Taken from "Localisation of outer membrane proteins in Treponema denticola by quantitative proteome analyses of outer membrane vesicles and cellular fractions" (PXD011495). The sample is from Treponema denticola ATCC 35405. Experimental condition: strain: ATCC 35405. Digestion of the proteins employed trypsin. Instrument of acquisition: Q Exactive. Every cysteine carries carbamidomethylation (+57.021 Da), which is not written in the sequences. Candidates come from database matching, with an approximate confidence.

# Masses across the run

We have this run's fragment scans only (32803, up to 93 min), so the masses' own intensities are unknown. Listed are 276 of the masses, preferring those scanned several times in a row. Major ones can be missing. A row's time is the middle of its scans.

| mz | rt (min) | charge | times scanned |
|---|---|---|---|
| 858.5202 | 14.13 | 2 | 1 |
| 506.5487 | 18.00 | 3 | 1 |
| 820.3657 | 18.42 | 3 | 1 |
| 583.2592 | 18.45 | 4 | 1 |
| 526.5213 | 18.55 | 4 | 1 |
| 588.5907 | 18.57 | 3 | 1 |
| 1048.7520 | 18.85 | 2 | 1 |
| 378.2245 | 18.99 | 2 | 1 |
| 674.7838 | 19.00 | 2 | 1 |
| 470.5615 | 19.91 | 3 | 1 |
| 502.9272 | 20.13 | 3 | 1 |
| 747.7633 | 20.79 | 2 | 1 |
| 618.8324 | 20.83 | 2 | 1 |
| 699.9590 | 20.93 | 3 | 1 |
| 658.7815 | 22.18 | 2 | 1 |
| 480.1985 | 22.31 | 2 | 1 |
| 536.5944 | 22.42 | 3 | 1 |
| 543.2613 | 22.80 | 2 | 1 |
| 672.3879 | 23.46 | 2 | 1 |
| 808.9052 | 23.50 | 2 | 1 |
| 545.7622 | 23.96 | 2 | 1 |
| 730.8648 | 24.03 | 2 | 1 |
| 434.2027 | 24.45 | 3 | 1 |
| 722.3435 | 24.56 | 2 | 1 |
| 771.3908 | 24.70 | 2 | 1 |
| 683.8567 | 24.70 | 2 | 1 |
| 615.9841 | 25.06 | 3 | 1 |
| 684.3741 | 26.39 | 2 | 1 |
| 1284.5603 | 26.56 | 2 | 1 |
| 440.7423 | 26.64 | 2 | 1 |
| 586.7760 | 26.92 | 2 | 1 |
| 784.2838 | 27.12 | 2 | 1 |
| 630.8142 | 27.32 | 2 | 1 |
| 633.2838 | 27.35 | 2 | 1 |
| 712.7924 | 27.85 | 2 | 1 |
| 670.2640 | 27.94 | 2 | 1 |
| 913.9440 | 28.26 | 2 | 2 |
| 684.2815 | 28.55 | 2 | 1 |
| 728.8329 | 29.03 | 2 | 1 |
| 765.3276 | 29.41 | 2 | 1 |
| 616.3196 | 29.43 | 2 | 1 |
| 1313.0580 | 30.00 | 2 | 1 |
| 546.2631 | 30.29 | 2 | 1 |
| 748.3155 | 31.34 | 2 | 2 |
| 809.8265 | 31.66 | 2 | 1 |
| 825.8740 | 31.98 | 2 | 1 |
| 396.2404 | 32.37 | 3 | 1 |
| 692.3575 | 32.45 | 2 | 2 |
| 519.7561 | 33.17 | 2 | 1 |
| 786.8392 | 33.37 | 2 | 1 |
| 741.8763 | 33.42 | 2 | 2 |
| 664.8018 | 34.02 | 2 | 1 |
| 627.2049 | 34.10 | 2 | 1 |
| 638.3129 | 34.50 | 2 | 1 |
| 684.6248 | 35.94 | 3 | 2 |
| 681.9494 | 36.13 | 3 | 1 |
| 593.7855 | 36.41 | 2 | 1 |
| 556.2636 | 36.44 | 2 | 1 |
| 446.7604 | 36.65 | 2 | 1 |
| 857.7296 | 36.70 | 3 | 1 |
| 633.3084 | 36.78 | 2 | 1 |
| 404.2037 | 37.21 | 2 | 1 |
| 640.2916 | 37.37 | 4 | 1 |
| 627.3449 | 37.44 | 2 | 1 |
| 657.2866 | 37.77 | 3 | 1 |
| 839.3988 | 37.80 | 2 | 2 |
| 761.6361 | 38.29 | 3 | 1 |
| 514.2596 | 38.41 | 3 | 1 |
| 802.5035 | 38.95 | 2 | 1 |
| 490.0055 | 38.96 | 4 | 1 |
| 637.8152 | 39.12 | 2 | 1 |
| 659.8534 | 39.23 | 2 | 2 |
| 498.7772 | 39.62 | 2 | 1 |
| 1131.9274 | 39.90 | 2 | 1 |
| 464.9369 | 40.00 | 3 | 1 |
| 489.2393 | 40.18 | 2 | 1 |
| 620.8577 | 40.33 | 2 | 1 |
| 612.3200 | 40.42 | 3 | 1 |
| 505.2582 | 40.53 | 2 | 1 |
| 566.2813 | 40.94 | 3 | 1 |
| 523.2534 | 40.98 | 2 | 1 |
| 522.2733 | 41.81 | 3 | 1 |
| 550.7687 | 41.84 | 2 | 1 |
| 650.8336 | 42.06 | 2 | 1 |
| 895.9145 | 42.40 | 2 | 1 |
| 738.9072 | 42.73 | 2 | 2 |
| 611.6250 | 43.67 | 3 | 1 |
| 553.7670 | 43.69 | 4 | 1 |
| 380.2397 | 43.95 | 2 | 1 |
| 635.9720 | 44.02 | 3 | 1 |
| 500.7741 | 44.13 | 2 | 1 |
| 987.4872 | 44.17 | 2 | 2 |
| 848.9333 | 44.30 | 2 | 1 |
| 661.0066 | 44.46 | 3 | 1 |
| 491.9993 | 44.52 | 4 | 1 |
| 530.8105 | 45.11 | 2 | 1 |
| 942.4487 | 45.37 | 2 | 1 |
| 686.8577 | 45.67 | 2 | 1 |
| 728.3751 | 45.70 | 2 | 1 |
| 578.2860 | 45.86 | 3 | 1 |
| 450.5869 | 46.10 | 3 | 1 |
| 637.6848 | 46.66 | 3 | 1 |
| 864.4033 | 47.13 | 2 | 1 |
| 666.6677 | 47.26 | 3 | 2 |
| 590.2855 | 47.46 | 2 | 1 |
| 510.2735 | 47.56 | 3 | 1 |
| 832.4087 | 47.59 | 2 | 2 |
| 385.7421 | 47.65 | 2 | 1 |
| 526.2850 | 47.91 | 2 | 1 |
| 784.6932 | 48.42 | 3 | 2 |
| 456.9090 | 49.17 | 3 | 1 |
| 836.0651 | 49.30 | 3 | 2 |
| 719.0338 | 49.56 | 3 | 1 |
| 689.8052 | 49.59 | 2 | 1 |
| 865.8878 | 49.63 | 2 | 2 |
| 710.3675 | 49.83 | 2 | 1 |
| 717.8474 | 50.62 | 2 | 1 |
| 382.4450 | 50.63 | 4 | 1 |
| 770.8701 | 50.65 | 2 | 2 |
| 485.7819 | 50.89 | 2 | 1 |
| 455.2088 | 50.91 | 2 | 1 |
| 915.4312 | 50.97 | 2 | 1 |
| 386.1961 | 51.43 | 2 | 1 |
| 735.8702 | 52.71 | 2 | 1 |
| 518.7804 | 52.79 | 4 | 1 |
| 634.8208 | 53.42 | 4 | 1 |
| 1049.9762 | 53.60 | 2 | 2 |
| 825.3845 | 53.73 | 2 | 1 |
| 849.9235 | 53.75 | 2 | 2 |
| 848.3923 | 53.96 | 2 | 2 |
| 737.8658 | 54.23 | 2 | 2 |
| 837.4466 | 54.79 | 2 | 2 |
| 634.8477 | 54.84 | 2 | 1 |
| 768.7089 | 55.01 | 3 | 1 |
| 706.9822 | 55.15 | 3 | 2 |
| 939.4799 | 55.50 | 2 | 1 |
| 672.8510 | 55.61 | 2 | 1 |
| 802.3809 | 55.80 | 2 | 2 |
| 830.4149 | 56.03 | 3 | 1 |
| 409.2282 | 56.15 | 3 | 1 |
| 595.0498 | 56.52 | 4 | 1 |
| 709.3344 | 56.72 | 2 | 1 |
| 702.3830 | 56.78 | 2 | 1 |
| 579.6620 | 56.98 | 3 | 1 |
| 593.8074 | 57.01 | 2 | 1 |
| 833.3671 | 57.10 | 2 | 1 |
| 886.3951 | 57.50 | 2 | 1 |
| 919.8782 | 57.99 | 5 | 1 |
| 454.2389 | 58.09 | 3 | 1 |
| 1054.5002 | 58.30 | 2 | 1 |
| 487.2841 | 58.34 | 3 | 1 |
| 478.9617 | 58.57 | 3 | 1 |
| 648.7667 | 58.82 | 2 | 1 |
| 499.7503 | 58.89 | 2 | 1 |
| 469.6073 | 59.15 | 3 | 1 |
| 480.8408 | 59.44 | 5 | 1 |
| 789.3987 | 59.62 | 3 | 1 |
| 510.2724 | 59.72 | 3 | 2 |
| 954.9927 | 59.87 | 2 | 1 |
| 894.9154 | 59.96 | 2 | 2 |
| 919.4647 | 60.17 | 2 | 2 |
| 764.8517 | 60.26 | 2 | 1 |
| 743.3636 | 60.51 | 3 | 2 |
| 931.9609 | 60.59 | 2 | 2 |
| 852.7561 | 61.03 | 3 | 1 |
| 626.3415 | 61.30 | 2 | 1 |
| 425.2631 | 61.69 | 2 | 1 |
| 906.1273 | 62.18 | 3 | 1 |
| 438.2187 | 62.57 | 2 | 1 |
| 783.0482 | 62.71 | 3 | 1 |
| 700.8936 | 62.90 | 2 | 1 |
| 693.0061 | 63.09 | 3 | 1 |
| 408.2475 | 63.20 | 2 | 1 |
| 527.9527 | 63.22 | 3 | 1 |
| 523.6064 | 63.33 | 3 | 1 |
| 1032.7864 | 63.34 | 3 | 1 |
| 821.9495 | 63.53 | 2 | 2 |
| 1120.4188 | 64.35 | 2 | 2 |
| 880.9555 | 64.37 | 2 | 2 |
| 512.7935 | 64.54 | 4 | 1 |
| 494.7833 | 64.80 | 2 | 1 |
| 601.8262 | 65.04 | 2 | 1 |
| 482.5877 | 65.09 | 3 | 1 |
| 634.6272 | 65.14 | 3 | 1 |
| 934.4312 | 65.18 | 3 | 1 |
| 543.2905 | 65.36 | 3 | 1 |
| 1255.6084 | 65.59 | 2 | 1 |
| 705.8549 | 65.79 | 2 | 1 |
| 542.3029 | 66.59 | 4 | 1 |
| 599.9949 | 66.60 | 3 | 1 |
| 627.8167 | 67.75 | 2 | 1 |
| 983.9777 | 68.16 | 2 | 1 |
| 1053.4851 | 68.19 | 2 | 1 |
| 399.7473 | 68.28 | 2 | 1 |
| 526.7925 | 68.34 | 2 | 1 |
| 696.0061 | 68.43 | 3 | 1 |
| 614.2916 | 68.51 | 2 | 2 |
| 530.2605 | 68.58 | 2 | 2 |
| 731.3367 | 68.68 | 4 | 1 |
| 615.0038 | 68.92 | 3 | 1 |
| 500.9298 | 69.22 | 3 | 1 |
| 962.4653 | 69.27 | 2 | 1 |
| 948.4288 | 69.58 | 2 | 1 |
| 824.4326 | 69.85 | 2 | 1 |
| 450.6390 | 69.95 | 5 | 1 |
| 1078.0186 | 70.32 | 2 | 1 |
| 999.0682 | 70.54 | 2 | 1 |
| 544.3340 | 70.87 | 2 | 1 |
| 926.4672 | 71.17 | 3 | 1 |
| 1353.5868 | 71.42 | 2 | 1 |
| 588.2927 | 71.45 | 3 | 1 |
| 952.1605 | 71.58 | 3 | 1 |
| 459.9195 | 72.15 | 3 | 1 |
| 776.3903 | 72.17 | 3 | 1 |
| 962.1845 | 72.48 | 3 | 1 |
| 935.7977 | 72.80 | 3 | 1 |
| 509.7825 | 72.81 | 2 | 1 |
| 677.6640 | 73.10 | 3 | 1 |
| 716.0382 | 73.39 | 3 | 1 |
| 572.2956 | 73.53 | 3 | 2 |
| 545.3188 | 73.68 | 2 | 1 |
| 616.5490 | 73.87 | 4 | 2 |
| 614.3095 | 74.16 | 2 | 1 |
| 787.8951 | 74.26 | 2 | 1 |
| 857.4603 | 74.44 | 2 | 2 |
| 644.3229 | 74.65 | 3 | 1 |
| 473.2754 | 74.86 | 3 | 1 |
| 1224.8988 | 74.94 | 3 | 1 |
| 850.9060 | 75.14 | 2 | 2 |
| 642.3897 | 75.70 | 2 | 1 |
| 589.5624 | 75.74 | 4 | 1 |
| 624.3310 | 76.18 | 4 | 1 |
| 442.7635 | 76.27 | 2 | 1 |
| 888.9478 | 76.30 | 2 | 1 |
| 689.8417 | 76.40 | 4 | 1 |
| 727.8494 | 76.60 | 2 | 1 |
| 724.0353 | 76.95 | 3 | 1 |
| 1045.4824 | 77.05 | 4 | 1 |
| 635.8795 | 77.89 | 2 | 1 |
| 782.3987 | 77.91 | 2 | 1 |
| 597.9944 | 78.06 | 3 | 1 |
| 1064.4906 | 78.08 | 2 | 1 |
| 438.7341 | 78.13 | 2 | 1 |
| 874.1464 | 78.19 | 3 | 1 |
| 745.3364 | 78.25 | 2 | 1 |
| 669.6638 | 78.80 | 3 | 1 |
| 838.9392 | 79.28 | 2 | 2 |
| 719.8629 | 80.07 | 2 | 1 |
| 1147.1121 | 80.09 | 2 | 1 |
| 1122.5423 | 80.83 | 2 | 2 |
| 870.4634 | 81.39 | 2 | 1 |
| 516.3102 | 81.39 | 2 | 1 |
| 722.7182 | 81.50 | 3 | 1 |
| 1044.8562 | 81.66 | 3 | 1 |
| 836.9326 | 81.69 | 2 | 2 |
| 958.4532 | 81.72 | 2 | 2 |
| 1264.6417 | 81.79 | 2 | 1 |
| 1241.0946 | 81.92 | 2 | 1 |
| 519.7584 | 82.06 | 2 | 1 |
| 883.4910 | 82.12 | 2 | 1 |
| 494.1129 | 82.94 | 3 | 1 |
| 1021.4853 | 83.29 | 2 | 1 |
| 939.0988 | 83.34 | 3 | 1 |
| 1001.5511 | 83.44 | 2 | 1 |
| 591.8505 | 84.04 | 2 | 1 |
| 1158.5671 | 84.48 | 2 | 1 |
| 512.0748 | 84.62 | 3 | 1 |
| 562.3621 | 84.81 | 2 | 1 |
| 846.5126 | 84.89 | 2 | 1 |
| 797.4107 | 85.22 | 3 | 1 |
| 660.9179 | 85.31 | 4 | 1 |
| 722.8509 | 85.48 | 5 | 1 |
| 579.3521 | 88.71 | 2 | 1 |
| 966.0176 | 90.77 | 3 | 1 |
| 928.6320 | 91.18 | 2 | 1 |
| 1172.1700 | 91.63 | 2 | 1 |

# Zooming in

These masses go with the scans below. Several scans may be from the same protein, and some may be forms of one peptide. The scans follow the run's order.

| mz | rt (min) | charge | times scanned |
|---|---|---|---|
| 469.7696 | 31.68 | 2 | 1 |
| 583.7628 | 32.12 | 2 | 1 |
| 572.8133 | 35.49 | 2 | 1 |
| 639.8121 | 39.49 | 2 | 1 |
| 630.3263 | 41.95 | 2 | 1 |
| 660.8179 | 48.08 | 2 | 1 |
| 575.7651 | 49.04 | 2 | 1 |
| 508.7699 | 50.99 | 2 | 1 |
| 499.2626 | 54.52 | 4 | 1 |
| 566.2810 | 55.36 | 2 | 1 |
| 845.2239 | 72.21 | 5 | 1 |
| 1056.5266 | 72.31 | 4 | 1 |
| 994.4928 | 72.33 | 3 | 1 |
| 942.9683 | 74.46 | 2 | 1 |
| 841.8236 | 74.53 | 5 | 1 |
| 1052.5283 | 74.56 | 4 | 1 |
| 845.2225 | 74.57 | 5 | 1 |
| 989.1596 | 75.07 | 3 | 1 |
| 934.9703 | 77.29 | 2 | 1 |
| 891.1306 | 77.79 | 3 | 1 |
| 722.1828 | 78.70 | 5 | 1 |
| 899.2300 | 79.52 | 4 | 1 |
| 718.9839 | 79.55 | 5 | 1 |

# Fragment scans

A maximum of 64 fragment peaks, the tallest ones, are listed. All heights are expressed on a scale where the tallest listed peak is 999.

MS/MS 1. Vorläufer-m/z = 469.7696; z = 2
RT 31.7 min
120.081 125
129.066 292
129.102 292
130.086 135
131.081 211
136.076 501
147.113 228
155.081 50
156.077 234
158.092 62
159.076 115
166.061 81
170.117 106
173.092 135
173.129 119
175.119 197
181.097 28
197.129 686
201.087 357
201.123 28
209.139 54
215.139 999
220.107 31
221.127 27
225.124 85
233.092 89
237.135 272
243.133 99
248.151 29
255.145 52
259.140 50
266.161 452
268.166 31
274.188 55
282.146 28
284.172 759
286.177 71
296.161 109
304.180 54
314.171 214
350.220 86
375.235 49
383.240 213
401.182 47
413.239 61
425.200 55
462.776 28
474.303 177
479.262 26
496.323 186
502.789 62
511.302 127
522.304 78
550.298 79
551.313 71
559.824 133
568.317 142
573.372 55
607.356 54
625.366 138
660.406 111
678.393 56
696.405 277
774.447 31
Candidate sequences:
  EIAEIVHK: 99%
Protein: Probable glycine dehydrogenase (decarboxylating) subunit 2 (gcvPB, P62031)
Peak labels:
215.14  a2+
284.17  y2+
266.16  y2-H2O+
129.10  y1-H2O+
696.41  y6+
147.11  y1+
314.17  b3+
383.24  y3+
496.32  y4+
625.37  y5+
130.09  y1-NH3+
296.16  b3-H2O+
243.13  b2+
350.22  internal IVH
225.12  b2-H2O+
286.18  a3+
413.24  internal AEIV
678.39  y6-H2O+
425.20  b4-H2O+
304.18  y5-H2O++
607.36  y5-H2O+
479.26  internal EIVH
Further peaks fit a co-eluting peptide: YNSVVVTR (2+), giving y1+ 175.12, y3+ 375.24, y4+ 474.30, y5+ 573.37, y6+ 660.41, y7+ 774.45

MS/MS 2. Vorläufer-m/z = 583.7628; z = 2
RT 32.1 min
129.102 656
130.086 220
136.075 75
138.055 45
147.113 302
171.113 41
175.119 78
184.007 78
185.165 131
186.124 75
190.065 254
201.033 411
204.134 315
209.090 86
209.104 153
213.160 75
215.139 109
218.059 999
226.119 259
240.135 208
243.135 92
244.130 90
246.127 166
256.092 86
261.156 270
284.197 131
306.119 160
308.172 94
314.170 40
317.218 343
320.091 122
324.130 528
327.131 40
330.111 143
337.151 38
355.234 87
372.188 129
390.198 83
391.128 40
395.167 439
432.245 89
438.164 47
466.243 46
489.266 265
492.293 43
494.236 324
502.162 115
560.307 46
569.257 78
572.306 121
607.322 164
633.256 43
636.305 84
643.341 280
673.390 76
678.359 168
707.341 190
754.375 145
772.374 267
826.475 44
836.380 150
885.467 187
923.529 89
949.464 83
Candidate sequences:
  GCIEAM[+15.9949]GDLGK: 99%
Protein: Probable glycine dehydrogenase (decarboxylating) subunit 2 (gcvPB, P62031)
Peak labels:
218.06  b2+
129.10  y1-H2O+
317.22  y3+
204.13  y2+
147.11  y1+
643.34  y7-CH4SO+
489.27  y5+
190.07  a2+
130.09  y1-NH3+
707.34  y7+
885.47  y9-CH4SO+
836.38  y8+
320.09  internal M[+15.9949]GD
572.31  y6-CH4SO+
432.25  y4+
636.31  y6+
949.46  y9+
186.12  y2-H2O+
314.17  internal IEA
391.13  internal AM[+15.9949]GD

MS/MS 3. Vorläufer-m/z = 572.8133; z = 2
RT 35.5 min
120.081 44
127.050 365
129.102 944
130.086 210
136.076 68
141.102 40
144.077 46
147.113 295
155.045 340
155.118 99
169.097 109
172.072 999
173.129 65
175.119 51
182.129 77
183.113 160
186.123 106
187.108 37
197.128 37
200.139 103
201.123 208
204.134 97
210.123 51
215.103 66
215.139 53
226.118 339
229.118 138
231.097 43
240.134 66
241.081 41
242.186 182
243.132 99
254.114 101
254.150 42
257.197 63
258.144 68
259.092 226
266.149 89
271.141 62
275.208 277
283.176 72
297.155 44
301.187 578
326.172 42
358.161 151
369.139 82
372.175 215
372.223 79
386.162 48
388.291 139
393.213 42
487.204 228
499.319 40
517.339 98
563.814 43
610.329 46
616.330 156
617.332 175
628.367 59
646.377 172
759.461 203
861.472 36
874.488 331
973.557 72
Candidate sequences:
  GNVDIEELKK: 99%
Protein: Probable glycine dehydrogenase (decarboxylating) subunit 2 (gcvPB, P62031)
Peak labels:
172.07  b2+
129.10  y1-H2O+
155.05  b2-NH3+
874.49  y7+
147.11  y1+
275.21  y2+
487.20  internal DIEE
372.18  internal IEE
130.09  y1-NH3+
759.46  y6+
646.38  y5+
358.16  internal DIE
388.29  y3+
254.11  b3-NH3+
517.34  y4+
369.14  b4-NH3+
973.56  y8+
257.20  y2-H2O+
271.14  b3+
628.37  y5-H2O+
144.08  a2+
563.81  prec-H2O++
499.32  y4-H2O+

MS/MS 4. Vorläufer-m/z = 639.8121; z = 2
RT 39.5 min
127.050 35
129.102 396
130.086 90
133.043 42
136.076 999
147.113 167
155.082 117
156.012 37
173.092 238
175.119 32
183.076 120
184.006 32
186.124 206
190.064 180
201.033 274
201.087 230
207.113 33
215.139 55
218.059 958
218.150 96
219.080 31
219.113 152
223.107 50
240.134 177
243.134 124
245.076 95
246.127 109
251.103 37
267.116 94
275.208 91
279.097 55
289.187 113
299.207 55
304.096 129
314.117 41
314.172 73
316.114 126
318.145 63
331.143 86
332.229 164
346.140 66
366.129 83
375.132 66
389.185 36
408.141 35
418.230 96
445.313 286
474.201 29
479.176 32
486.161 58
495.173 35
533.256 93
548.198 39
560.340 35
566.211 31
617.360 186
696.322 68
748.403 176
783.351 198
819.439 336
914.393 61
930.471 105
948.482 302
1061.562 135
Compared with scan 2, the neutral mass is about 112.10 Da heavier. The peaks in common include that scan's b2+ and y1+. Moved by the same mass: that scan's y6+ to 748.40 (y7+ here), y7+ to 819.44 (y8+ here), y8+ to 948.48 (y9+ here), y9+ to 1061.56 (y10+ here).
Candidate sequences:
  GCIEAMGDLGKK: 99%
Protein: Probable glycine dehydrogenase (decarboxylating) subunit 2 (gcvPB, P62031)
Peak labels:
218.06  b2+
129.10  y1-H2O+
819.44  y8+
948.48  y9+
445.31  y4+
617.36  y6+
190.06  a2+
748.40  y7+
147.11  y1+
332.23  y3+
1061.56  y10+
304.10  internal MGD
930.47  y9-H2O+
275.21  y2+
130.09  y1-NH3+
331.14  b3+
314.17  internal IEA
375.13  internal AMGD
299.21  internal LGK
133.04  C(cam) immonium
560.34  y5+
474.20  internal CIEA

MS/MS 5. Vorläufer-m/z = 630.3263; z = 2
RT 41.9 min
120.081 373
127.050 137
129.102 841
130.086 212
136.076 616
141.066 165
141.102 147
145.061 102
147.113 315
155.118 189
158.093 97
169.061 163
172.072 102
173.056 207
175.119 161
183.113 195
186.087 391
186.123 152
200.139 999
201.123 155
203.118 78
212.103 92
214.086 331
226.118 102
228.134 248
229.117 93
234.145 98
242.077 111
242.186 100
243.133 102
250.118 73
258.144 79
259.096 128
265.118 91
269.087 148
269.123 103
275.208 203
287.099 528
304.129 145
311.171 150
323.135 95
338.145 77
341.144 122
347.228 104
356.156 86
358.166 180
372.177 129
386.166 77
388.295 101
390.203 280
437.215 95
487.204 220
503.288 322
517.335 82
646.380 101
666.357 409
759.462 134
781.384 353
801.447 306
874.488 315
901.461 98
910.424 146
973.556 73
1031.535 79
Compared with scan 3, the neutral mass is about 115.03 Da heavier. The peaks in common include scan 3's y1+, y2+, y3+, y4+, y5+, y6+, y7+ and y8+. Moved by the same mass: that scan's b2+ to 287.10 (b3+ here), b3+ to 386.17 (b4+ here).
Candidate sequences:
  DGNVDIEELKK: 99%
Protein: Probable glycine dehydrogenase (decarboxylating) subunit 2 (gcvPB, P62031)
Peak labels:
129.10  y1-H2O+
287.10  b3+
147.11  y1+
874.49  y7+
487.20  internal DIEE
130.09  y1-NH3+
173.06  b2+
275.21  y2+
269.09  b3-H2O+
759.46  y6+
372.18  internal IEE
145.06  a2+
388.30  y3+
646.38  y5+
517.34  y4+
386.17  b4+
973.56  y8+

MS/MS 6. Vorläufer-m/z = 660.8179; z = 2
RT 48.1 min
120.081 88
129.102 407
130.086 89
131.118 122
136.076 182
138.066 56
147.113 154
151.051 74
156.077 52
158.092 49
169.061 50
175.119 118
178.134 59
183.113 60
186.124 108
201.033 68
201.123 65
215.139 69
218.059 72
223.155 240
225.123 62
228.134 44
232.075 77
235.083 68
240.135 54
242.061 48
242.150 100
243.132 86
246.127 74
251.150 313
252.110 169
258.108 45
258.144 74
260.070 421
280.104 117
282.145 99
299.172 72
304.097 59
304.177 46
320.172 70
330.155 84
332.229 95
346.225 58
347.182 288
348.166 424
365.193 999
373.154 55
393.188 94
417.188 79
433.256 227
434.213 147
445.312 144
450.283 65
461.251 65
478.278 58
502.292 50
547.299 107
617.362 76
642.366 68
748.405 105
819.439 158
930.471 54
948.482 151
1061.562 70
Relative to scan 4, this peptide measures about 42.01 Da heavier. The peaks in common include that scan's y1+, y3+, y4+, y6+, y7+, y8+, y9+ and y10+. Moved by the same mass: scan 4's b2+ to 260.07, b3+ to 373.15.
Candidate sequences:
  [+42.0106]-GCIEAMGDLGKK: 85%
Protein: Probable glycine dehydrogenase (decarboxylating) subunit 2 (gcvPB, P62031)
Peak labels:
260.07  b2+
129.10  y1-H2O+
819.44  y8+
147.11  y1+
948.48  y9+
445.31  y4+
748.41  y7+
332.23  y3+
130.09  y1-NH3+
232.08  a2+
617.36  y6+
1061.56  y10+
304.10  internal MGD
373.15  b3+
930.47  y9-H2O+
242.06  b2-H2O+

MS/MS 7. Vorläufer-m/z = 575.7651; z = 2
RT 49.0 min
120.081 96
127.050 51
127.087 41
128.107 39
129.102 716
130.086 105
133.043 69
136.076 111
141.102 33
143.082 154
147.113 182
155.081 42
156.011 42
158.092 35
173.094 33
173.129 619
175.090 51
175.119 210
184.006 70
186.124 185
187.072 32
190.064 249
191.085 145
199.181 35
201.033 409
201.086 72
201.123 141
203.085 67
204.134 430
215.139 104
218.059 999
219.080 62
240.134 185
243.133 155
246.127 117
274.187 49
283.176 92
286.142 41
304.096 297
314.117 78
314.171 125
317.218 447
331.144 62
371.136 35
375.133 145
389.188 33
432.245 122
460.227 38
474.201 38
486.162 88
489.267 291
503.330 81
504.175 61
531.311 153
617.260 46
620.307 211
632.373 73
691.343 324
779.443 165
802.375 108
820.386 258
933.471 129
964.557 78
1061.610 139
Compared with scan 2, the neutral mass is about 16.00 Da lighter. Shared peaks include scan 2's b2+, y1+, y2+, y3+, y4+ and y5+. Shifted by that mass: that scan's y6+ to 620.31, y7+ to 691.34, y8+ to 820.39, y9+ to 933.47.
Candidate sequences:
  GCIEAMGDLGK: 99%
Protein: Probable glycine dehydrogenase (decarboxylating) subunit 2 (gcvPB, P62031)
Peak labels:
218.06  b2+
129.10  y1-H2O+
317.22  y3+
204.13  y2+
691.34  y7+
304.10  internal MGD
489.27  y5+
820.39  y8+
190.06  a2+
620.31  y6+
186.12  y2-H2O+
147.11  y1+
375.13  internal AMGD
933.47  y9+
314.17  internal IEA
432.25  y4+
802.38  y8-H2O+
130.09  y1-NH3+
133.04  C(cam) immonium
331.14  b3+
286.14  internal GDL
474.20  internal CIEA
Further peaks fit a co-eluting peptide: SLSMEDPGKFESLKR (3+), giving y1+ 175.12, b2+ 201.12, y4+ 503.33, y5+ 632.37, y6+ 779.44, y8+ 964.56, y9+ 1061.61

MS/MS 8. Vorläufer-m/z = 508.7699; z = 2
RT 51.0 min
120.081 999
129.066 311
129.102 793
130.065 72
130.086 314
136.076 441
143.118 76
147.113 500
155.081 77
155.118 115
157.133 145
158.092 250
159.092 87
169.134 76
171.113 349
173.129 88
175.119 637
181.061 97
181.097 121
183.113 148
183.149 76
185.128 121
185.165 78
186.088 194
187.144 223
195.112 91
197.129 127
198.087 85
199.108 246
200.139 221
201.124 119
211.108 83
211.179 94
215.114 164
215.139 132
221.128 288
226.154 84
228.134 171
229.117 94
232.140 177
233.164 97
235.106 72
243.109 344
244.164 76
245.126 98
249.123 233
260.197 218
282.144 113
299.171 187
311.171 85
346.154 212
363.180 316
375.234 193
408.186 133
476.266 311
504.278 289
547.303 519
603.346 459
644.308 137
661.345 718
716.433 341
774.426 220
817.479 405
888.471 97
Candidate sequences:
  GANLNAIMGR: 99%
Protein: Probable glycine dehydrogenase (decarboxylating) subunit 2 (gcvPB, P62031)
Peak labels:
661.35  y6+
175.12  y1+
547.30  y5+
243.11  b3+
363.18  y3+
476.27  y4+
129.07  b2+
158.09  y1-NH3+
774.43  y7+
346.15  y3-NH3+
299.17  internal ANL
232.14  y2+
215.11  a3+
888.47  y8+

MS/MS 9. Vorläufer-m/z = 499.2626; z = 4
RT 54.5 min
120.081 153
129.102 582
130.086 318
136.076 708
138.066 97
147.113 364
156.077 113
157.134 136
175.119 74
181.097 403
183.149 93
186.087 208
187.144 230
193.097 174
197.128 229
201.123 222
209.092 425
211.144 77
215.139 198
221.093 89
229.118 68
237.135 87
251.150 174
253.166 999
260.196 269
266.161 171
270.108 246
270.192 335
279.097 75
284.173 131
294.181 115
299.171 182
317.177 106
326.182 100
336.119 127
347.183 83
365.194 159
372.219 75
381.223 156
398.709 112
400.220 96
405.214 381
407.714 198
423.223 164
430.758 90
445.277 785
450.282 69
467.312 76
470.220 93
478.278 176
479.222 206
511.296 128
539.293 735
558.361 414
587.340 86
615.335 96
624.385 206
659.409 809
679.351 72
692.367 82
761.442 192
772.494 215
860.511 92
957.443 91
Candidate sequences:
  LRPGDM[+15.9949]GYDIVHLNLHK: 99%
Protein: Probable glycine dehydrogenase (decarboxylating) subunit 2 (gcvPB, P62031)
Peak labels:
253.17  b2-NH3+
539.29  b5+
136.08  Y immonium
129.10  y1-H2O+
147.11  y1+
270.19  b2+
130.09  y1-NH3+
270.11  internal PGD
624.39  y5+
761.44  y6+
478.28  internal HLNL
266.16  y2-H2O+
365.19  internal HLN
381.22  y6++
284.17  y2+
511.30  y4+
336.12  internal GYD
860.51  y7+
957.44  b9-CH4SO+
430.76  y7++
175.12  b3-H2O++
679.35  b7-CH4SO+

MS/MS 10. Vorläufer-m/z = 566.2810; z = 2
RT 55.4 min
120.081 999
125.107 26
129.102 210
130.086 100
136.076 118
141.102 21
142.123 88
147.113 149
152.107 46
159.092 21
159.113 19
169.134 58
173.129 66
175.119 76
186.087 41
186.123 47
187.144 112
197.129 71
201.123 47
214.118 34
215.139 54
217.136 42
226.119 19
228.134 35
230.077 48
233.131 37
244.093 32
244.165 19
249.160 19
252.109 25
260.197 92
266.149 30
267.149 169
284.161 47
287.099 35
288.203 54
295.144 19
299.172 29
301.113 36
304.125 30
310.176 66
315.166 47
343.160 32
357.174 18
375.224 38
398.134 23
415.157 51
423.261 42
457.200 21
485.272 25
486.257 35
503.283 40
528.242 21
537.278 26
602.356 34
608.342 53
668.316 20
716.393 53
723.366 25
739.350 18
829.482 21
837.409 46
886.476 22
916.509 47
Candidate sequences:
  DGNVDIEELK: 40%
Protein: Probable glycine dehydrogenase (decarboxylating) subunit 2 (gcvPB, P62031), if the peptide is right
Peak labels:
129.10  y1-H2O+
147.11  y1+
130.09  y1-NH3+
260.20  y2+
287.10  b3+

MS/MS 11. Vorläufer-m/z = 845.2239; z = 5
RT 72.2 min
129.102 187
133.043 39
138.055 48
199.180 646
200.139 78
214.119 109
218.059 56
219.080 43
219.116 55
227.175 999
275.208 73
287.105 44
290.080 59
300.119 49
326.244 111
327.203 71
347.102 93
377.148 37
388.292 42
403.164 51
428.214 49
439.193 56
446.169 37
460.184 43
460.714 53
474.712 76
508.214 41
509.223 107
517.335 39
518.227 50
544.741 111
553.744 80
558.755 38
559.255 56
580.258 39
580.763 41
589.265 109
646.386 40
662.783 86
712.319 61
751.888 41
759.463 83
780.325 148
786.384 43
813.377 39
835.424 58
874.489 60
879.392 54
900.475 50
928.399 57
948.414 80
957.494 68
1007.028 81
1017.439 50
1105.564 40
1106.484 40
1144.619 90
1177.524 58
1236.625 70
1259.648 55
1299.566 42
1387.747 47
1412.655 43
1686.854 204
Candidate sequences:
  ILVPDSAHGTNPASAAM[+15.9949]VGCEIVNIPSDKDGNVDIEELKK selected as M+2: 90%
Protein: Probable glycine dehydrogenase (decarboxylating) subunit 2 (gcvPB, P62031)
Peak labels:
227.18  b2+
199.18  a2+
1686.85  y15+
129.10  y1-H2O+
326.24  b3+
214.12  internal VN
347.10  internal GCE
1144.62  y10+
759.46  y6+
1007.03  y18++
275.21  y2+
327.20  internal IVN
1236.63  y22++
957.49  y17++
874.49  y7+
290.08  internal CE
835.42  y15-NH3++
218.06  internal GC
1259.65  y11+
403.16  internal CEI
900.48  y16++
428.21  internal PSDK
300.12  internal PDS
1387.75  y12+
219.08  internal AM[+15.9949]
460.18  internal GCEI
388.29  y3+
508.21  internal PDSAH
751.89  b16++
1105.56  b11+
133.04  C(cam) immonium
517.34  y4+
377.15  internal SAAM[+15.9949]
446.17  internal VGCE

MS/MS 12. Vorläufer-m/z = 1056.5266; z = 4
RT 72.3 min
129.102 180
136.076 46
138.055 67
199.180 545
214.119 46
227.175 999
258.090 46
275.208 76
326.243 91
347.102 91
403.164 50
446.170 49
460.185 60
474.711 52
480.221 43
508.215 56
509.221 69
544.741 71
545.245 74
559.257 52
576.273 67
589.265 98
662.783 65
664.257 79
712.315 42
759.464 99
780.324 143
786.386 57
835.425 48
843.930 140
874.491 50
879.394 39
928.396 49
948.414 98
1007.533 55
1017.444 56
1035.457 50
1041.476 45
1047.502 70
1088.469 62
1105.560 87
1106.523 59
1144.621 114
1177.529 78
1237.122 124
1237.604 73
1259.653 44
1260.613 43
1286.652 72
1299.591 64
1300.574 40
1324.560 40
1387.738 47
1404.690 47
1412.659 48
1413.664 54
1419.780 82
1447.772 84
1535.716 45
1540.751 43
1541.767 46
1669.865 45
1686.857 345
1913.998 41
Candidate sequences:
  ILVPDSAHGTNPASAAM[+15.9949]VGCEIVN[+0.9840]IPSDKDGNVDIEELKK selected as M+2: 85%
Protein: Probable glycine dehydrogenase (decarboxylating) subunit 2 (gcvPB, P62031)
Peak labels:
227.18  b2+
199.18  a2+
1686.86  y15+
129.10  y1-H2O+
843.93  y15++
1237.12  y22++
1144.62  y10+
759.46  y6+
326.24  b3+
347.10  internal GCE
1105.56  b11+
275.21  y2+
1286.65  y23++
509.22  internal PDSAH iso1
460.19  internal GCEI
508.22  internal PDSAH
1007.53  y18++
874.49  y7+
403.16  internal CEI
446.17  internal VGCE
835.43  y15-NH3++
1387.74  y12+
214.12  internal NV
1259.65  y11+

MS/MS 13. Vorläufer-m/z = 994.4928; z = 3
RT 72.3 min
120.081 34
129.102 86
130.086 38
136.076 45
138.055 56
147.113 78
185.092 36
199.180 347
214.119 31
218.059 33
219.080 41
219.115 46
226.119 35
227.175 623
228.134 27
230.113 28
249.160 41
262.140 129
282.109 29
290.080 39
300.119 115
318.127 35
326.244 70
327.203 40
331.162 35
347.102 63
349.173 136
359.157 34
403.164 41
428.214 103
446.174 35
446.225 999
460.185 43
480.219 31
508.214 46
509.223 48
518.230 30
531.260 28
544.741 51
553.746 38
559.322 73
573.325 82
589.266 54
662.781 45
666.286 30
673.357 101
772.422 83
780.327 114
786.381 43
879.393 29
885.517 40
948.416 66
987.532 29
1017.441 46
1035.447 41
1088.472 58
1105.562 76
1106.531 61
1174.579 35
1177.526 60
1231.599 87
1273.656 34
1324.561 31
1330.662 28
Candidate sequences:
  ILVPDSAHGTNPASAAM[+15.9949]VGCEIVNIPSDK selected as M+2: 99%
Protein: Probable glycine dehydrogenase (decarboxylating) subunit 2 (gcvPB, P62031)
Peak labels:
446.23  y4+
227.18  b2+
199.18  a2+
349.17  y3+
262.14  y2+
300.12  internal PDS
428.21  y4-H2O+
673.36  y6+
1231.60  y11+
129.10  y1-H2O+
772.42  y7+
147.11  y1+
1105.56  b11+
326.24  b3+
347.10  internal GCE
508.21  internal PDSAH
460.19  internal GCEI
219.08  internal AM[+15.9949]
403.16  internal CEI
327.20  internal IVN
290.08  internal CE
130.09  y1-NH3+
185.09  internal PS
331.16  y3-H2O+
446.17  internal VGCE
1174.58  y10+
1273.66  b13+
218.06  internal GC
214.12  internal VN
282.11  internal PDS-H2O
1330.66  y12+
230.11  internal ASA
228.13  internal NI

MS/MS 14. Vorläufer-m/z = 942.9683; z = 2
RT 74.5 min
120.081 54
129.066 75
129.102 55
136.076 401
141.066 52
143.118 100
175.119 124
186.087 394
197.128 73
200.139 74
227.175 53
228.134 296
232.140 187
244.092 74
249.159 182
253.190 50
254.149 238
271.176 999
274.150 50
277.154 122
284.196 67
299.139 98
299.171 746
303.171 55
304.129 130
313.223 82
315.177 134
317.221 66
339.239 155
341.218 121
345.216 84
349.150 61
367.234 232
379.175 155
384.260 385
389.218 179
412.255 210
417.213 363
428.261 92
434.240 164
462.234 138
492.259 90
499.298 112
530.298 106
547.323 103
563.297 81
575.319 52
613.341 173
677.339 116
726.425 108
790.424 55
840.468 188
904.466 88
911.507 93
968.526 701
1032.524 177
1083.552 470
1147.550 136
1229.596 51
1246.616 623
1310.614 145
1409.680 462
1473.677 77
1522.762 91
Candidate sequences:
  AGGLLYYDGANLNAIM[+15.9949]GR: 99%
Protein: Probable glycine dehydrogenase (decarboxylating) subunit 2 (gcvPB, P62031)
Peak labels:
271.18  a4+
299.17  b4+
968.53  y10-CH4SO+
1246.62  y12-CH4SO+
1083.55  y11-CH4SO+
1409.68  y13-CH4SO+
136.08  Y immonium
186.09  b3+
384.26  a5+
228.13  internal GGL
412.26  b5+
840.47  y8-CH4SO+
232.14  y2+
1032.52  y10+
613.34  y6-CH4SO+
379.18  y3+
1310.61  y12+
1147.55  y11+
315.18  y3-CH4SO+
175.12  y1+
341.22  internal GGLL
677.34  y6+
499.30  y5-CH4SO+
726.43  y7-CH4SO+
547.32  a6+
911.51  y9-CH4SO+
428.26  y4-CH4SO+
1522.76  y14-CH4SO+
492.26  y4+
904.47  y8+
563.30  y5+
1473.68  y13+
129.07  b2+
244.09  internal DGA
284.20  internal GLL
790.42  y7+
575.32  b6+

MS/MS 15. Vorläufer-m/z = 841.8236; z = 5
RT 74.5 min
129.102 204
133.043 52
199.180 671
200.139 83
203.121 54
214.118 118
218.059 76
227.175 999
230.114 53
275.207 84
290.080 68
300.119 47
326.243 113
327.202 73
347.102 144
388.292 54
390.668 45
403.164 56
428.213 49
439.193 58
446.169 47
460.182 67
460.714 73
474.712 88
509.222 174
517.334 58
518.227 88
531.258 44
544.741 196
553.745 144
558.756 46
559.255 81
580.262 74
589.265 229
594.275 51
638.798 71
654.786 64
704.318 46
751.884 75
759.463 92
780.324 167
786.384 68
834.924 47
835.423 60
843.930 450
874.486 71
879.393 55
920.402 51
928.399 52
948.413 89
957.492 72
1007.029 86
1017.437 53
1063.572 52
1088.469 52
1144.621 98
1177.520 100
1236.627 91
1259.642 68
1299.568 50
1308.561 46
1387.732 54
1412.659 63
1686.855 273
Candidate sequences:
  ILVPDSAHGTNPASAAMVGCEIVNIPSDKDGNVDIEELKK selected as M+1: 80%
  ILVPDSAHGTN[+0.9840]PASAAMVGCEIVNIPSDKDGNVDIEELKK: 10%
Protein: Probable glycine dehydrogenase (decarboxylating) subunit 2 (gcvPB, P62031)
Peak labels, assuming the first:
227.18  b2+
199.18  a2+
843.93  y15++
1686.86  y15+
129.10  y1-H2O+
347.10  internal GCE
214.12  internal VN
326.24  b3+
1144.62  y10+
759.46  y6+
1236.63  y22++
1007.03  y18++
275.21  y2+
218.06  internal GC
751.88  b16++
327.20  internal IVN
957.49  y17++
874.49  y7+
290.08  internal CE
1259.64  y11+
835.42  y15-NH3++
517.33  y4+
403.16  internal CEI
388.29  y3+
1387.73  y12+
230.11  internal ASA
1063.57  y19++
133.04  C(cam) immonium
428.21  internal PSDK
446.17  internal VGCE
300.12  internal PDS
834.92  y15-H2O++

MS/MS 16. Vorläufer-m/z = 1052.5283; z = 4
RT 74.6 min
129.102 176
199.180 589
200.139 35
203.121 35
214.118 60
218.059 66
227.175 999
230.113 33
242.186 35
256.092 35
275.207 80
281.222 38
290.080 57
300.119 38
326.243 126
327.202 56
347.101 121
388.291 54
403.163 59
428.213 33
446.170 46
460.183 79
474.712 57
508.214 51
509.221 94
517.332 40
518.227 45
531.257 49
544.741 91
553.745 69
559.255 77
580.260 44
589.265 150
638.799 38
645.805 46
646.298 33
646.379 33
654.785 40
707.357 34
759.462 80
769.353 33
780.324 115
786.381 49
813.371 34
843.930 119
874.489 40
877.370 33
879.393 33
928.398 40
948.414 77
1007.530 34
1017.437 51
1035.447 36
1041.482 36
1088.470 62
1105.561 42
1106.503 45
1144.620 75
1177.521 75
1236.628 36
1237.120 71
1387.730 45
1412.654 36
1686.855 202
Candidate sequences:
  ILVPDSAHGTNPASAAMVGCEIVN[+0.9840]IPSDKDGNVDIEELKK selected as M+2: 50%
  ILVPDSAHGTNPASAAMVGCEIVNIPSDKDGNVDIEELKK selected as M+3: 40%
Protein: Probable glycine dehydrogenase (decarboxylating) subunit 2 (gcvPB, P62031)
Peak labels, assuming the first:
227.18  b2+
199.18  a2+
1686.86  y15+
129.10  y1-H2O+
326.24  b3+
347.10  internal GCE
843.93  y15++
509.22  internal PDSAH iso1
275.21  y2+
759.46  y6+
460.18  internal GCEI
1144.62  y10+
1237.12  y22++
218.06  internal GC
214.12  internal NV
403.16  internal CEI
290.08  internal CE
388.29  y3+
508.21  internal PDSAH
446.17  internal VGCE
1387.73  y12+
1105.56  b11+
874.49  y7+
517.33  y4+
300.12  internal PDS
242.19  internal LK
1007.53  y18++
707.36  b15-H2O++
428.21  internal PSDK
646.38  y5+
230.11  internal ASA

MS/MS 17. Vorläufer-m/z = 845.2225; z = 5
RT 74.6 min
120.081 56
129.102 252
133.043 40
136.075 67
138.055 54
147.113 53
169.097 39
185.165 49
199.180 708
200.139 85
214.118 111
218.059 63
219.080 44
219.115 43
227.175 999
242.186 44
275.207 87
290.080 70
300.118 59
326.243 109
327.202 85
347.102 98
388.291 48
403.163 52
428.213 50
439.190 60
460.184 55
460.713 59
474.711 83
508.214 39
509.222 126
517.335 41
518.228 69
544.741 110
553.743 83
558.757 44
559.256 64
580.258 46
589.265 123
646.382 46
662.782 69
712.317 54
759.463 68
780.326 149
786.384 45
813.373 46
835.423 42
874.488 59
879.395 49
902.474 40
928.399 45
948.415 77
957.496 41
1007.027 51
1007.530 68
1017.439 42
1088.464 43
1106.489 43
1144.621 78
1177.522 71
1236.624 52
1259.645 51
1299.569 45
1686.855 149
Candidate sequences:
  ILVPDSAHGTNPASAAM[+15.9949]VGCEIVNIPSDKDGNVDIEELKK selected as M+2: 60%
  ILVPDSAHGTN[+0.9840]PASAAM[+15.9949]VGCEIVNIPSDKDGNVDIEELKK selected as M+1: 20%
  ILVPDSAH[+15.9949]GTNPASAAMVGCEIVNIPSDKDGNVDIEELKK selected as M+2: 5%
Protein: Probable glycine dehydrogenase (decarboxylating) subunit 2 (gcvPB, P62031)
Peak labels, assuming the first:
227.18  b2+
199.18  a2+
129.10  y1-H2O+
1686.86  y15+
509.22  internal PDSAH iso1
214.12  internal VN
326.24  b3+
347.10  internal GCE
275.21  y2+
327.20  internal IVN
1144.62  y10+
290.08  internal CE
759.46  y6+
1007.53  y18++ iso1
218.06  internal GC
874.49  y7+
300.12  internal PDS
460.18  internal GCEI
147.11  y1+
1236.62  y22++
403.16  internal CEI
1259.65  y11+
1007.03  y18++
428.21  internal PSDK
388.29  y3+
646.38  y5+
219.08  internal AM[+15.9949]
242.19  internal LK
835.42  y15-NH3++
517.34  y4+
957.50  y17++
133.04  C(cam) immonium
508.21  internal PDSAH
169.10  internal PA

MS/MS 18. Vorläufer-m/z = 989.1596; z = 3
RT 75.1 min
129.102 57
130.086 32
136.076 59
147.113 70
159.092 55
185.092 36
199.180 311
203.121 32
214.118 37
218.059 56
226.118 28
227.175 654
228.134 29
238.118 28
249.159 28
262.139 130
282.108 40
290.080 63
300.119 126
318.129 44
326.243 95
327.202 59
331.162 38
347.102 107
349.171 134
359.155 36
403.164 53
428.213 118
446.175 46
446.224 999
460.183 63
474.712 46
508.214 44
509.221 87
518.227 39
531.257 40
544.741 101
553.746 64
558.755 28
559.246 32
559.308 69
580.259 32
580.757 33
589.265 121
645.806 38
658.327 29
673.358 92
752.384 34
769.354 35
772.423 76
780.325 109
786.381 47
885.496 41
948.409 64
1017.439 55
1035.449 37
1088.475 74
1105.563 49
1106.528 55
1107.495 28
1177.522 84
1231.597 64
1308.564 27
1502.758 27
Candidate sequences:
  ILVPDSAHGTNPASAAMVGCEIVNIPSDK selected as M+2: 90%
Protein: Probable glycine dehydrogenase (decarboxylating) subunit 2 (gcvPB, P62031)
Peak labels:
446.22  y4+
227.18  b2+
199.18  a2+
349.17  y3+
262.14  y2+
300.12  internal PDS
428.21  y4-H2O+
347.10  internal GCE
326.24  b3+
509.22  internal PDSAH iso1
772.42  y7+
147.11  y1+
559.31  y5+
1231.60  y11+
460.18  internal GCEI
290.08  internal CE
327.20  internal IVN
129.10  y1-H2O+
218.06  internal GC
403.16  internal CEI
1105.56  b11+
508.21  internal PDSAH
885.50  y8+
282.11  internal PDS-H2O
331.16  y3-H2O+
214.12  internal VN
185.09  internal PS
130.09  y1-NH3+
228.13  internal NI
1502.76  b16+

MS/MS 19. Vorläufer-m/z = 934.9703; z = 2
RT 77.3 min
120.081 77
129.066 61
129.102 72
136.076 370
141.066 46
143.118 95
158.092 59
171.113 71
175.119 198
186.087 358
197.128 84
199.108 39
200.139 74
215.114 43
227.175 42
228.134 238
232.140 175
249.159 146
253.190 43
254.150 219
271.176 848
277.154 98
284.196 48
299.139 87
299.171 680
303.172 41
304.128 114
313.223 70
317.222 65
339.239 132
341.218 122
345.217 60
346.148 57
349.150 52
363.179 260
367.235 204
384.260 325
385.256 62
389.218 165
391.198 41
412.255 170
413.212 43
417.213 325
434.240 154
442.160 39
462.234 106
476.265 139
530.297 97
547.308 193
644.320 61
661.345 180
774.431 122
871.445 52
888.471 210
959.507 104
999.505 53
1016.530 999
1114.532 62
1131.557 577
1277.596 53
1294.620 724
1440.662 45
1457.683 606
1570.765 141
Against scan 14, the neutral mass is about 16.00 Da lighter. Shared peaks include that scan's b2+, b3+, b4+, b5+, y1+ and y2+. Shifted by that mass: that scan's y3+ to 363.18, y4+ to 476.27, y6+ to 661.35, y7+ to 774.43, y8+ to 888.47.
Candidate sequences:
  AGGLLYYDGANLNAIMGR: 99%
Protein: Probable glycine dehydrogenase (decarboxylating) subunit 2 (gcvPB, P62031)
Peak labels:
1016.53  y10+
271.18  a4+
1294.62  y12+
299.17  b4+
1457.68  y13+
1131.56  y11+
136.08  Y immonium
186.09  b3+
384.26  a5+
363.18  y3+
228.13  internal NL
888.47  y8+
175.12  y1+
661.35  y6+
232.14  y2+
412.26  b5+
249.16  internal LY-CO
1570.77  y14+
476.27  y4+
341.22  internal GGLL
774.43  y7+
959.51  y9+
277.15  internal LY
143.12  internal GL-CO
200.14  internal NL-CO
171.11  internal GL
1114.53  y11-NH3+
644.32  y6-NH3+
129.07  b2+
158.09  a3+
1277.60  y12-NH3+
999.51  y10-NH3+
871.45  y8-NH3+
284.20  internal GLL
1440.66  y13-NH3+
413.21  internal ANLN
215.11  y2-NH3+
227.18  internal LL
442.16  internal YYD

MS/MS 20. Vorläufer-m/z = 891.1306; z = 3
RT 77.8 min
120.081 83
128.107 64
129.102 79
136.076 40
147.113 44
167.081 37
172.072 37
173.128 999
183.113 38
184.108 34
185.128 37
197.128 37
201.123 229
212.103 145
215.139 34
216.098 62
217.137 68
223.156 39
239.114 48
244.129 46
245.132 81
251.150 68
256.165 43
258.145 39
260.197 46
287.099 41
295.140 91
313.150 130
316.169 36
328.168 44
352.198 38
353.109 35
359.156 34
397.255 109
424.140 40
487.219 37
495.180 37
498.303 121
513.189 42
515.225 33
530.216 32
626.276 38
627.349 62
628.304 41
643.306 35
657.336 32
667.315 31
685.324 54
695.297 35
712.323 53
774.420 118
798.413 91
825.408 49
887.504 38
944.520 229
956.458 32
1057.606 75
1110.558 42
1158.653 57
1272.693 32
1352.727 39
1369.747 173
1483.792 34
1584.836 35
Candidate sequences:
  TVGNDTAALMLTNPNTLGLFETHIK: 99%
Protein: Probable glycine dehydrogenase (decarboxylating) subunit 2 (gcvPB, P62031)
Peak labels:
173.13  a2+
944.52  y8+
201.12  b2+
1369.75  y12+
212.10  internal NP
313.15  internal TNP
498.30  y4+
774.42  y6+
397.26  y3+
295.14  internal TNP-H2O
120.08  F immonium
245.13  internal LM
129.10  y1-H2O+
1057.61  y9+
217.14  internal LM-CO
251.15  internal HI
216.10  internal TN
627.35  y5+
1158.65  y10+
712.32  b8-H2O+
825.41  b9-H2O+
239.11  internal TH
260.20  y2+
244.13  internal TAA
147.11  y1+
256.17  internal AAL
287.10  internal GND
258.15  b3+
1352.73  y12-NH3+
223.16  internal HI-CO
887.50  y7+
183.11  b2-H2O+
352.20  internal THI
487.22  b5+
185.13  internal AL
197.13  internal LT-H2O
172.07  internal GN
316.17  internal ALM
1584.84  y14+
184.11  internal NP-CO
359.16  internal DTAA
1483.79  y13+
215.14  internal LT
515.23  internal FETH
956.46  b10-H2O+
1272.69  y11+

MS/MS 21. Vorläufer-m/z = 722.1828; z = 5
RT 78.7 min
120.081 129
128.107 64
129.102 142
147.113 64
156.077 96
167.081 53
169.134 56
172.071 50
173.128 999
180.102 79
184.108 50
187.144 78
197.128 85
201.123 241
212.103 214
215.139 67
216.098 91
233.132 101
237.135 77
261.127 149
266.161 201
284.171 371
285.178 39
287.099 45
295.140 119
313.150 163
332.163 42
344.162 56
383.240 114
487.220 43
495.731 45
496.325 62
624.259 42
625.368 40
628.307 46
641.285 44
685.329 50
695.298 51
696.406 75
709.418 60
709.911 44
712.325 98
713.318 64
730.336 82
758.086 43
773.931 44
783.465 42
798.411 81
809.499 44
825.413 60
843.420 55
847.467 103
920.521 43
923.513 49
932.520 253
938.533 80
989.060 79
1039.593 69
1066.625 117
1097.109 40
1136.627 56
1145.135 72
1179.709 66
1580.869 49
Against scan 20, the neutral mass is about 935.51 Da heavier. Recurring here: that scan's b2+, b5+ and y1+.
Candidate sequences:
  TVGNDTAALM[+15.9949]LTNPNTLGLFETHIKEIAEIVHK: 99%
Protein: Probable glycine dehydrogenase (decarboxylating) subunit 2 (gcvPB, P62031)
Peak labels:
173.13  a2+
284.17  y2+
932.52  y16++
201.12  b2+
212.10  internal NP
266.16  y2-H2O+
313.15  internal TNP
261.13  internal LM[+15.9949]
129.10  y1-H2O+
120.08  F immonium
295.14  internal TNP-H2O
1066.63  y9+
383.24  y3+
847.47  y14++
233.13  internal LM[+15.9949]-CO
712.33  b8-H2O+
216.10  internal TN
197.13  internal LT-H2O
730.34  b8+
938.53  y8+
989.06  y17++
187.14  internal LT-CO
237.14  internal VH
696.41  y6+
1145.14  y20++
1039.59  y18++
215.14  internal LT
1179.71  y10+
147.11  y1+
496.33  y4+
825.41  b9-H2O+
709.42  y12++
1136.63  y20-NH3++
843.42  b9+
172.07  internal GN
184.11  internal NP-CO
923.51  y16-H2O++
287.10  internal GND
641.29  b7-H2O+
773.93  y13++
920.52  y8-H2O+
487.22  b5+
332.16  internal ALM[+15.9949]
625.37  y5+

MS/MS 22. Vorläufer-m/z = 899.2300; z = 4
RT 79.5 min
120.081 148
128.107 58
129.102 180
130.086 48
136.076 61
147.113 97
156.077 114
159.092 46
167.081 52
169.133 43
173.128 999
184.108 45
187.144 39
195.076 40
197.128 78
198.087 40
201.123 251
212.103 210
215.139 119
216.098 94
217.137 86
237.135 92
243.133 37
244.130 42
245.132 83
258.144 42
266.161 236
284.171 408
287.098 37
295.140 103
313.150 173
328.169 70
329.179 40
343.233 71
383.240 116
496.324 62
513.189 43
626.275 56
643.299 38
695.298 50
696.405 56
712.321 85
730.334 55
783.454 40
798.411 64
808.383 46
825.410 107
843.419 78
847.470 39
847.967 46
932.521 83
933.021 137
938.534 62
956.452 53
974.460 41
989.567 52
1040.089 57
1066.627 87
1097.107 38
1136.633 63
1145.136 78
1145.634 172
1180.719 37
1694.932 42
Candidate sequences:
  TVGNDTAALMLTNPNTLGLFETHIKEIAEIVHK selected as M+3: 75%
  TVGNDTAALMLTNPN[+0.9840]TLGLFETHIKEIAEIVHK selected as M+2: 10%
  TVGNDTAALMLTN[+0.9840]PNTLGLFETHIKEIAEIVHK selected as M+2: 5%
Protein: Probable glycine dehydrogenase (decarboxylating) subunit 2 (gcvPB, P62031)
Peak labels, assuming the first:
173.13  a2+
284.17  y2+
201.12  b2+
266.16  y2-H2O+
212.10  internal NP
129.10  y1-H2O+
313.15  internal TNP
1145.63  y20++ iso1
120.08  F immonium
933.02  y16++ iso1
215.14  internal LT
383.24  y3+
825.41  b9-H2O+
295.14  internal TNP-H2O
147.11  y1+
216.10  internal TN
237.14  internal VH
1066.63  y9+
217.14  internal LM-CO
712.32  b8-H2O+
932.52  y16++
245.13  internal LM
843.42  b9+
197.13  internal LT-H2O
1145.14  y20++
496.32  y4+
938.53  y8+
696.41  y6+
730.33  b8+
956.45  b10-H2O+
130.09  y1-NH3+
847.97  y14++ iso1
184.11  internal NP-CO
244.13  internal TAA
258.14  b3+
974.46  b10+
198.09  internal TN-H2O
329.18  internal LTN
187.14  internal LT-CO
847.47  y14++
287.10  internal GND
243.13  internal EI

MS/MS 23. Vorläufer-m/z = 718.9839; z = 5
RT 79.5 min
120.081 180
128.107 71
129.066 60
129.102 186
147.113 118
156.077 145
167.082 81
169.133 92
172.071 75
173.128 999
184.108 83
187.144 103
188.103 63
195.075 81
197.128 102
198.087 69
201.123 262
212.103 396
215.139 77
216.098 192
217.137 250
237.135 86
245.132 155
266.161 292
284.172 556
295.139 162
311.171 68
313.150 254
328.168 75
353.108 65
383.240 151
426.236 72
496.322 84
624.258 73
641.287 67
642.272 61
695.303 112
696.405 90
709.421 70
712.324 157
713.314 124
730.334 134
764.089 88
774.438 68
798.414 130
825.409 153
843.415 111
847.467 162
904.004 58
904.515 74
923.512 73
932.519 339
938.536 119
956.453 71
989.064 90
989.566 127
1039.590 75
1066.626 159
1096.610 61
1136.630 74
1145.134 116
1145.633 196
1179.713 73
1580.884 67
Against scan 21, this peptide measures about 15.99 Da lighter. Recurring here: that scan's y9+, y10+, y12++, y14++, y16++, y17++, y18++ and y20++.
Candidate sequences:
  TVGNDTAALMLTNPNTLGLFETHIKEIAEIVHK: 99%
Protein: Probable glycine dehydrogenase (decarboxylating) subunit 2 (gcvPB, P62031)
Peak labels:
173.13  a2+
284.17  y2+
212.10  internal NP
932.52  y16++
266.16  y2-H2O+
201.12  b2+
313.15  internal TNP
217.14  internal LM-CO
1145.63  y20++ iso1
216.10  internal TN
129.10  y1-H2O+
120.08  F immonium
847.47  y14++
295.14  internal TNP-H2O
1066.63  y9+
712.32  b8-H2O+
245.13  internal LM
825.41  b9-H2O+
383.24  y3+
730.33  b8+
989.57  y17++ iso1
713.31  b8-NH3+
938.54  y8+
147.11  y1+
1145.13  y20++
843.42  b9+
187.14  internal LT-CO
197.13  internal LT-H2O
989.06  y17++
696.41  y6+
237.14  internal VH
496.32  y4+
184.11  internal NP-CO
215.14  internal LT
172.07  internal GN
1039.59  y18++
1136.63  y20-NH3++
1179.71  y10+
923.51  y16-H2O++
426.24  internal LTNP
956.45  b10-H2O+
709.42  y12++
198.09  internal TN-H2O
641.29  b7-H2O+
188.10  internal TN-CO
642.27  b7-NH3+
1096.61  y19++
904.00  y15++

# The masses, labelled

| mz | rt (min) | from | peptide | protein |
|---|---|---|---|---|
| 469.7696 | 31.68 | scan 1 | EIAEIVHK | gcvPB |
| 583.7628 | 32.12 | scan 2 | GCIEAM[+15.9949]GDLGK | gcvPB |
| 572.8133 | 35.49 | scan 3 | GNVDIEELKK | gcvPB |
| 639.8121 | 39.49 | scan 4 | GCIEAMGDLGKK | gcvPB |
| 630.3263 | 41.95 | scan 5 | DGNVDIEELKK | gcvPB |
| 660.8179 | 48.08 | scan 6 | [+42.0106]-GCIEAMGDLGKK | gcvPB |
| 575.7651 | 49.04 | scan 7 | GCIEAMGDLGK | gcvPB |
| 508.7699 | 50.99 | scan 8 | GANLNAIMGR | gcvPB |
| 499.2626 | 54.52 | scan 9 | LRPGDM[+15.9949]GYDIVHLNLHK | gcvPB |
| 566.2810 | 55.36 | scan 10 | DGNVDIEELK (only a guess) | gcvPB, if the peptide is right |
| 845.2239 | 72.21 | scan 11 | ILVPDSAHGTNPASAAM[+15.9949]VGCEIVNIPSDKDGNVDIEELKK selected as M+2 | gcvPB |
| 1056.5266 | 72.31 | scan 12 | ILVPDSAHGTNPASAAM[+15.9949]VGCEIVN[+0.9840]IPSDKDGNVDIEELKK selected as M+2 | gcvPB |
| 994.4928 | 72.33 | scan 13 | ILVPDSAHGTNPASAAM[+15.9949]VGCEIVNIPSDK selected as M+2 | gcvPB |
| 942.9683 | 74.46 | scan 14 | AGGLLYYDGANLNAIM[+15.9949]GR | gcvPB |
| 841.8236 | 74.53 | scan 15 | ILVPDSAHGTNPASAAMVGCEIVNIPSDKDGNVDIEELKK selected as M+1 (uncertain) | gcvPB |
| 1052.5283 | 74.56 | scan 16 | ILVPDSAHGTNPASAAMVGCEIVN[+0.9840]IPSDKDGNVDIEELKK selected as M+2 (uncertain) | gcvPB |
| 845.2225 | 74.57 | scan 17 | ILVPDSAHGTNPASAAM[+15.9949]VGCEIVNIPSDKDGNVDIEELKK selected as M+2 (modification uncertain) | gcvPB |
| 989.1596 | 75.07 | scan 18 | ILVPDSAHGTNPASAAMVGCEIVNIPSDK selected as M+2 | gcvPB |
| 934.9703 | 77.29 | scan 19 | AGGLLYYDGANLNAIMGR | gcvPB |
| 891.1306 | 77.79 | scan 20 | TVGNDTAALMLTNPNTLGLFETHIK | gcvPB |
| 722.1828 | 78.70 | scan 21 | TVGNDTAALM[+15.9949]LTNPNTLGLFETHIKEIAEIVHK | gcvPB |
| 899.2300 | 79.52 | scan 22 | TVGNDTAALMLTNPNTLGLFETHIKEIAEIVHK selected as M+3 (uncertain) | gcvPB |
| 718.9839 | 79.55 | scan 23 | TVGNDTAALMLTNPNTLGLFETHIKEIAEIVHK | gcvPB |

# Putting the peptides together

- Scans 1, 2, 3, 4, 5, 6, 7, 8, 9, 11, 12, 13, 14, 15, 16, 17, 18, 19, 20, 21, 22 and 23: 12 peptides of Probable glycine dehydrogenase (decarboxylating) subunit 2 (gcvPB, P62031). These scans cover residues 103-114 and 157-264 of its 482 residues. Scan 10 may belong here too.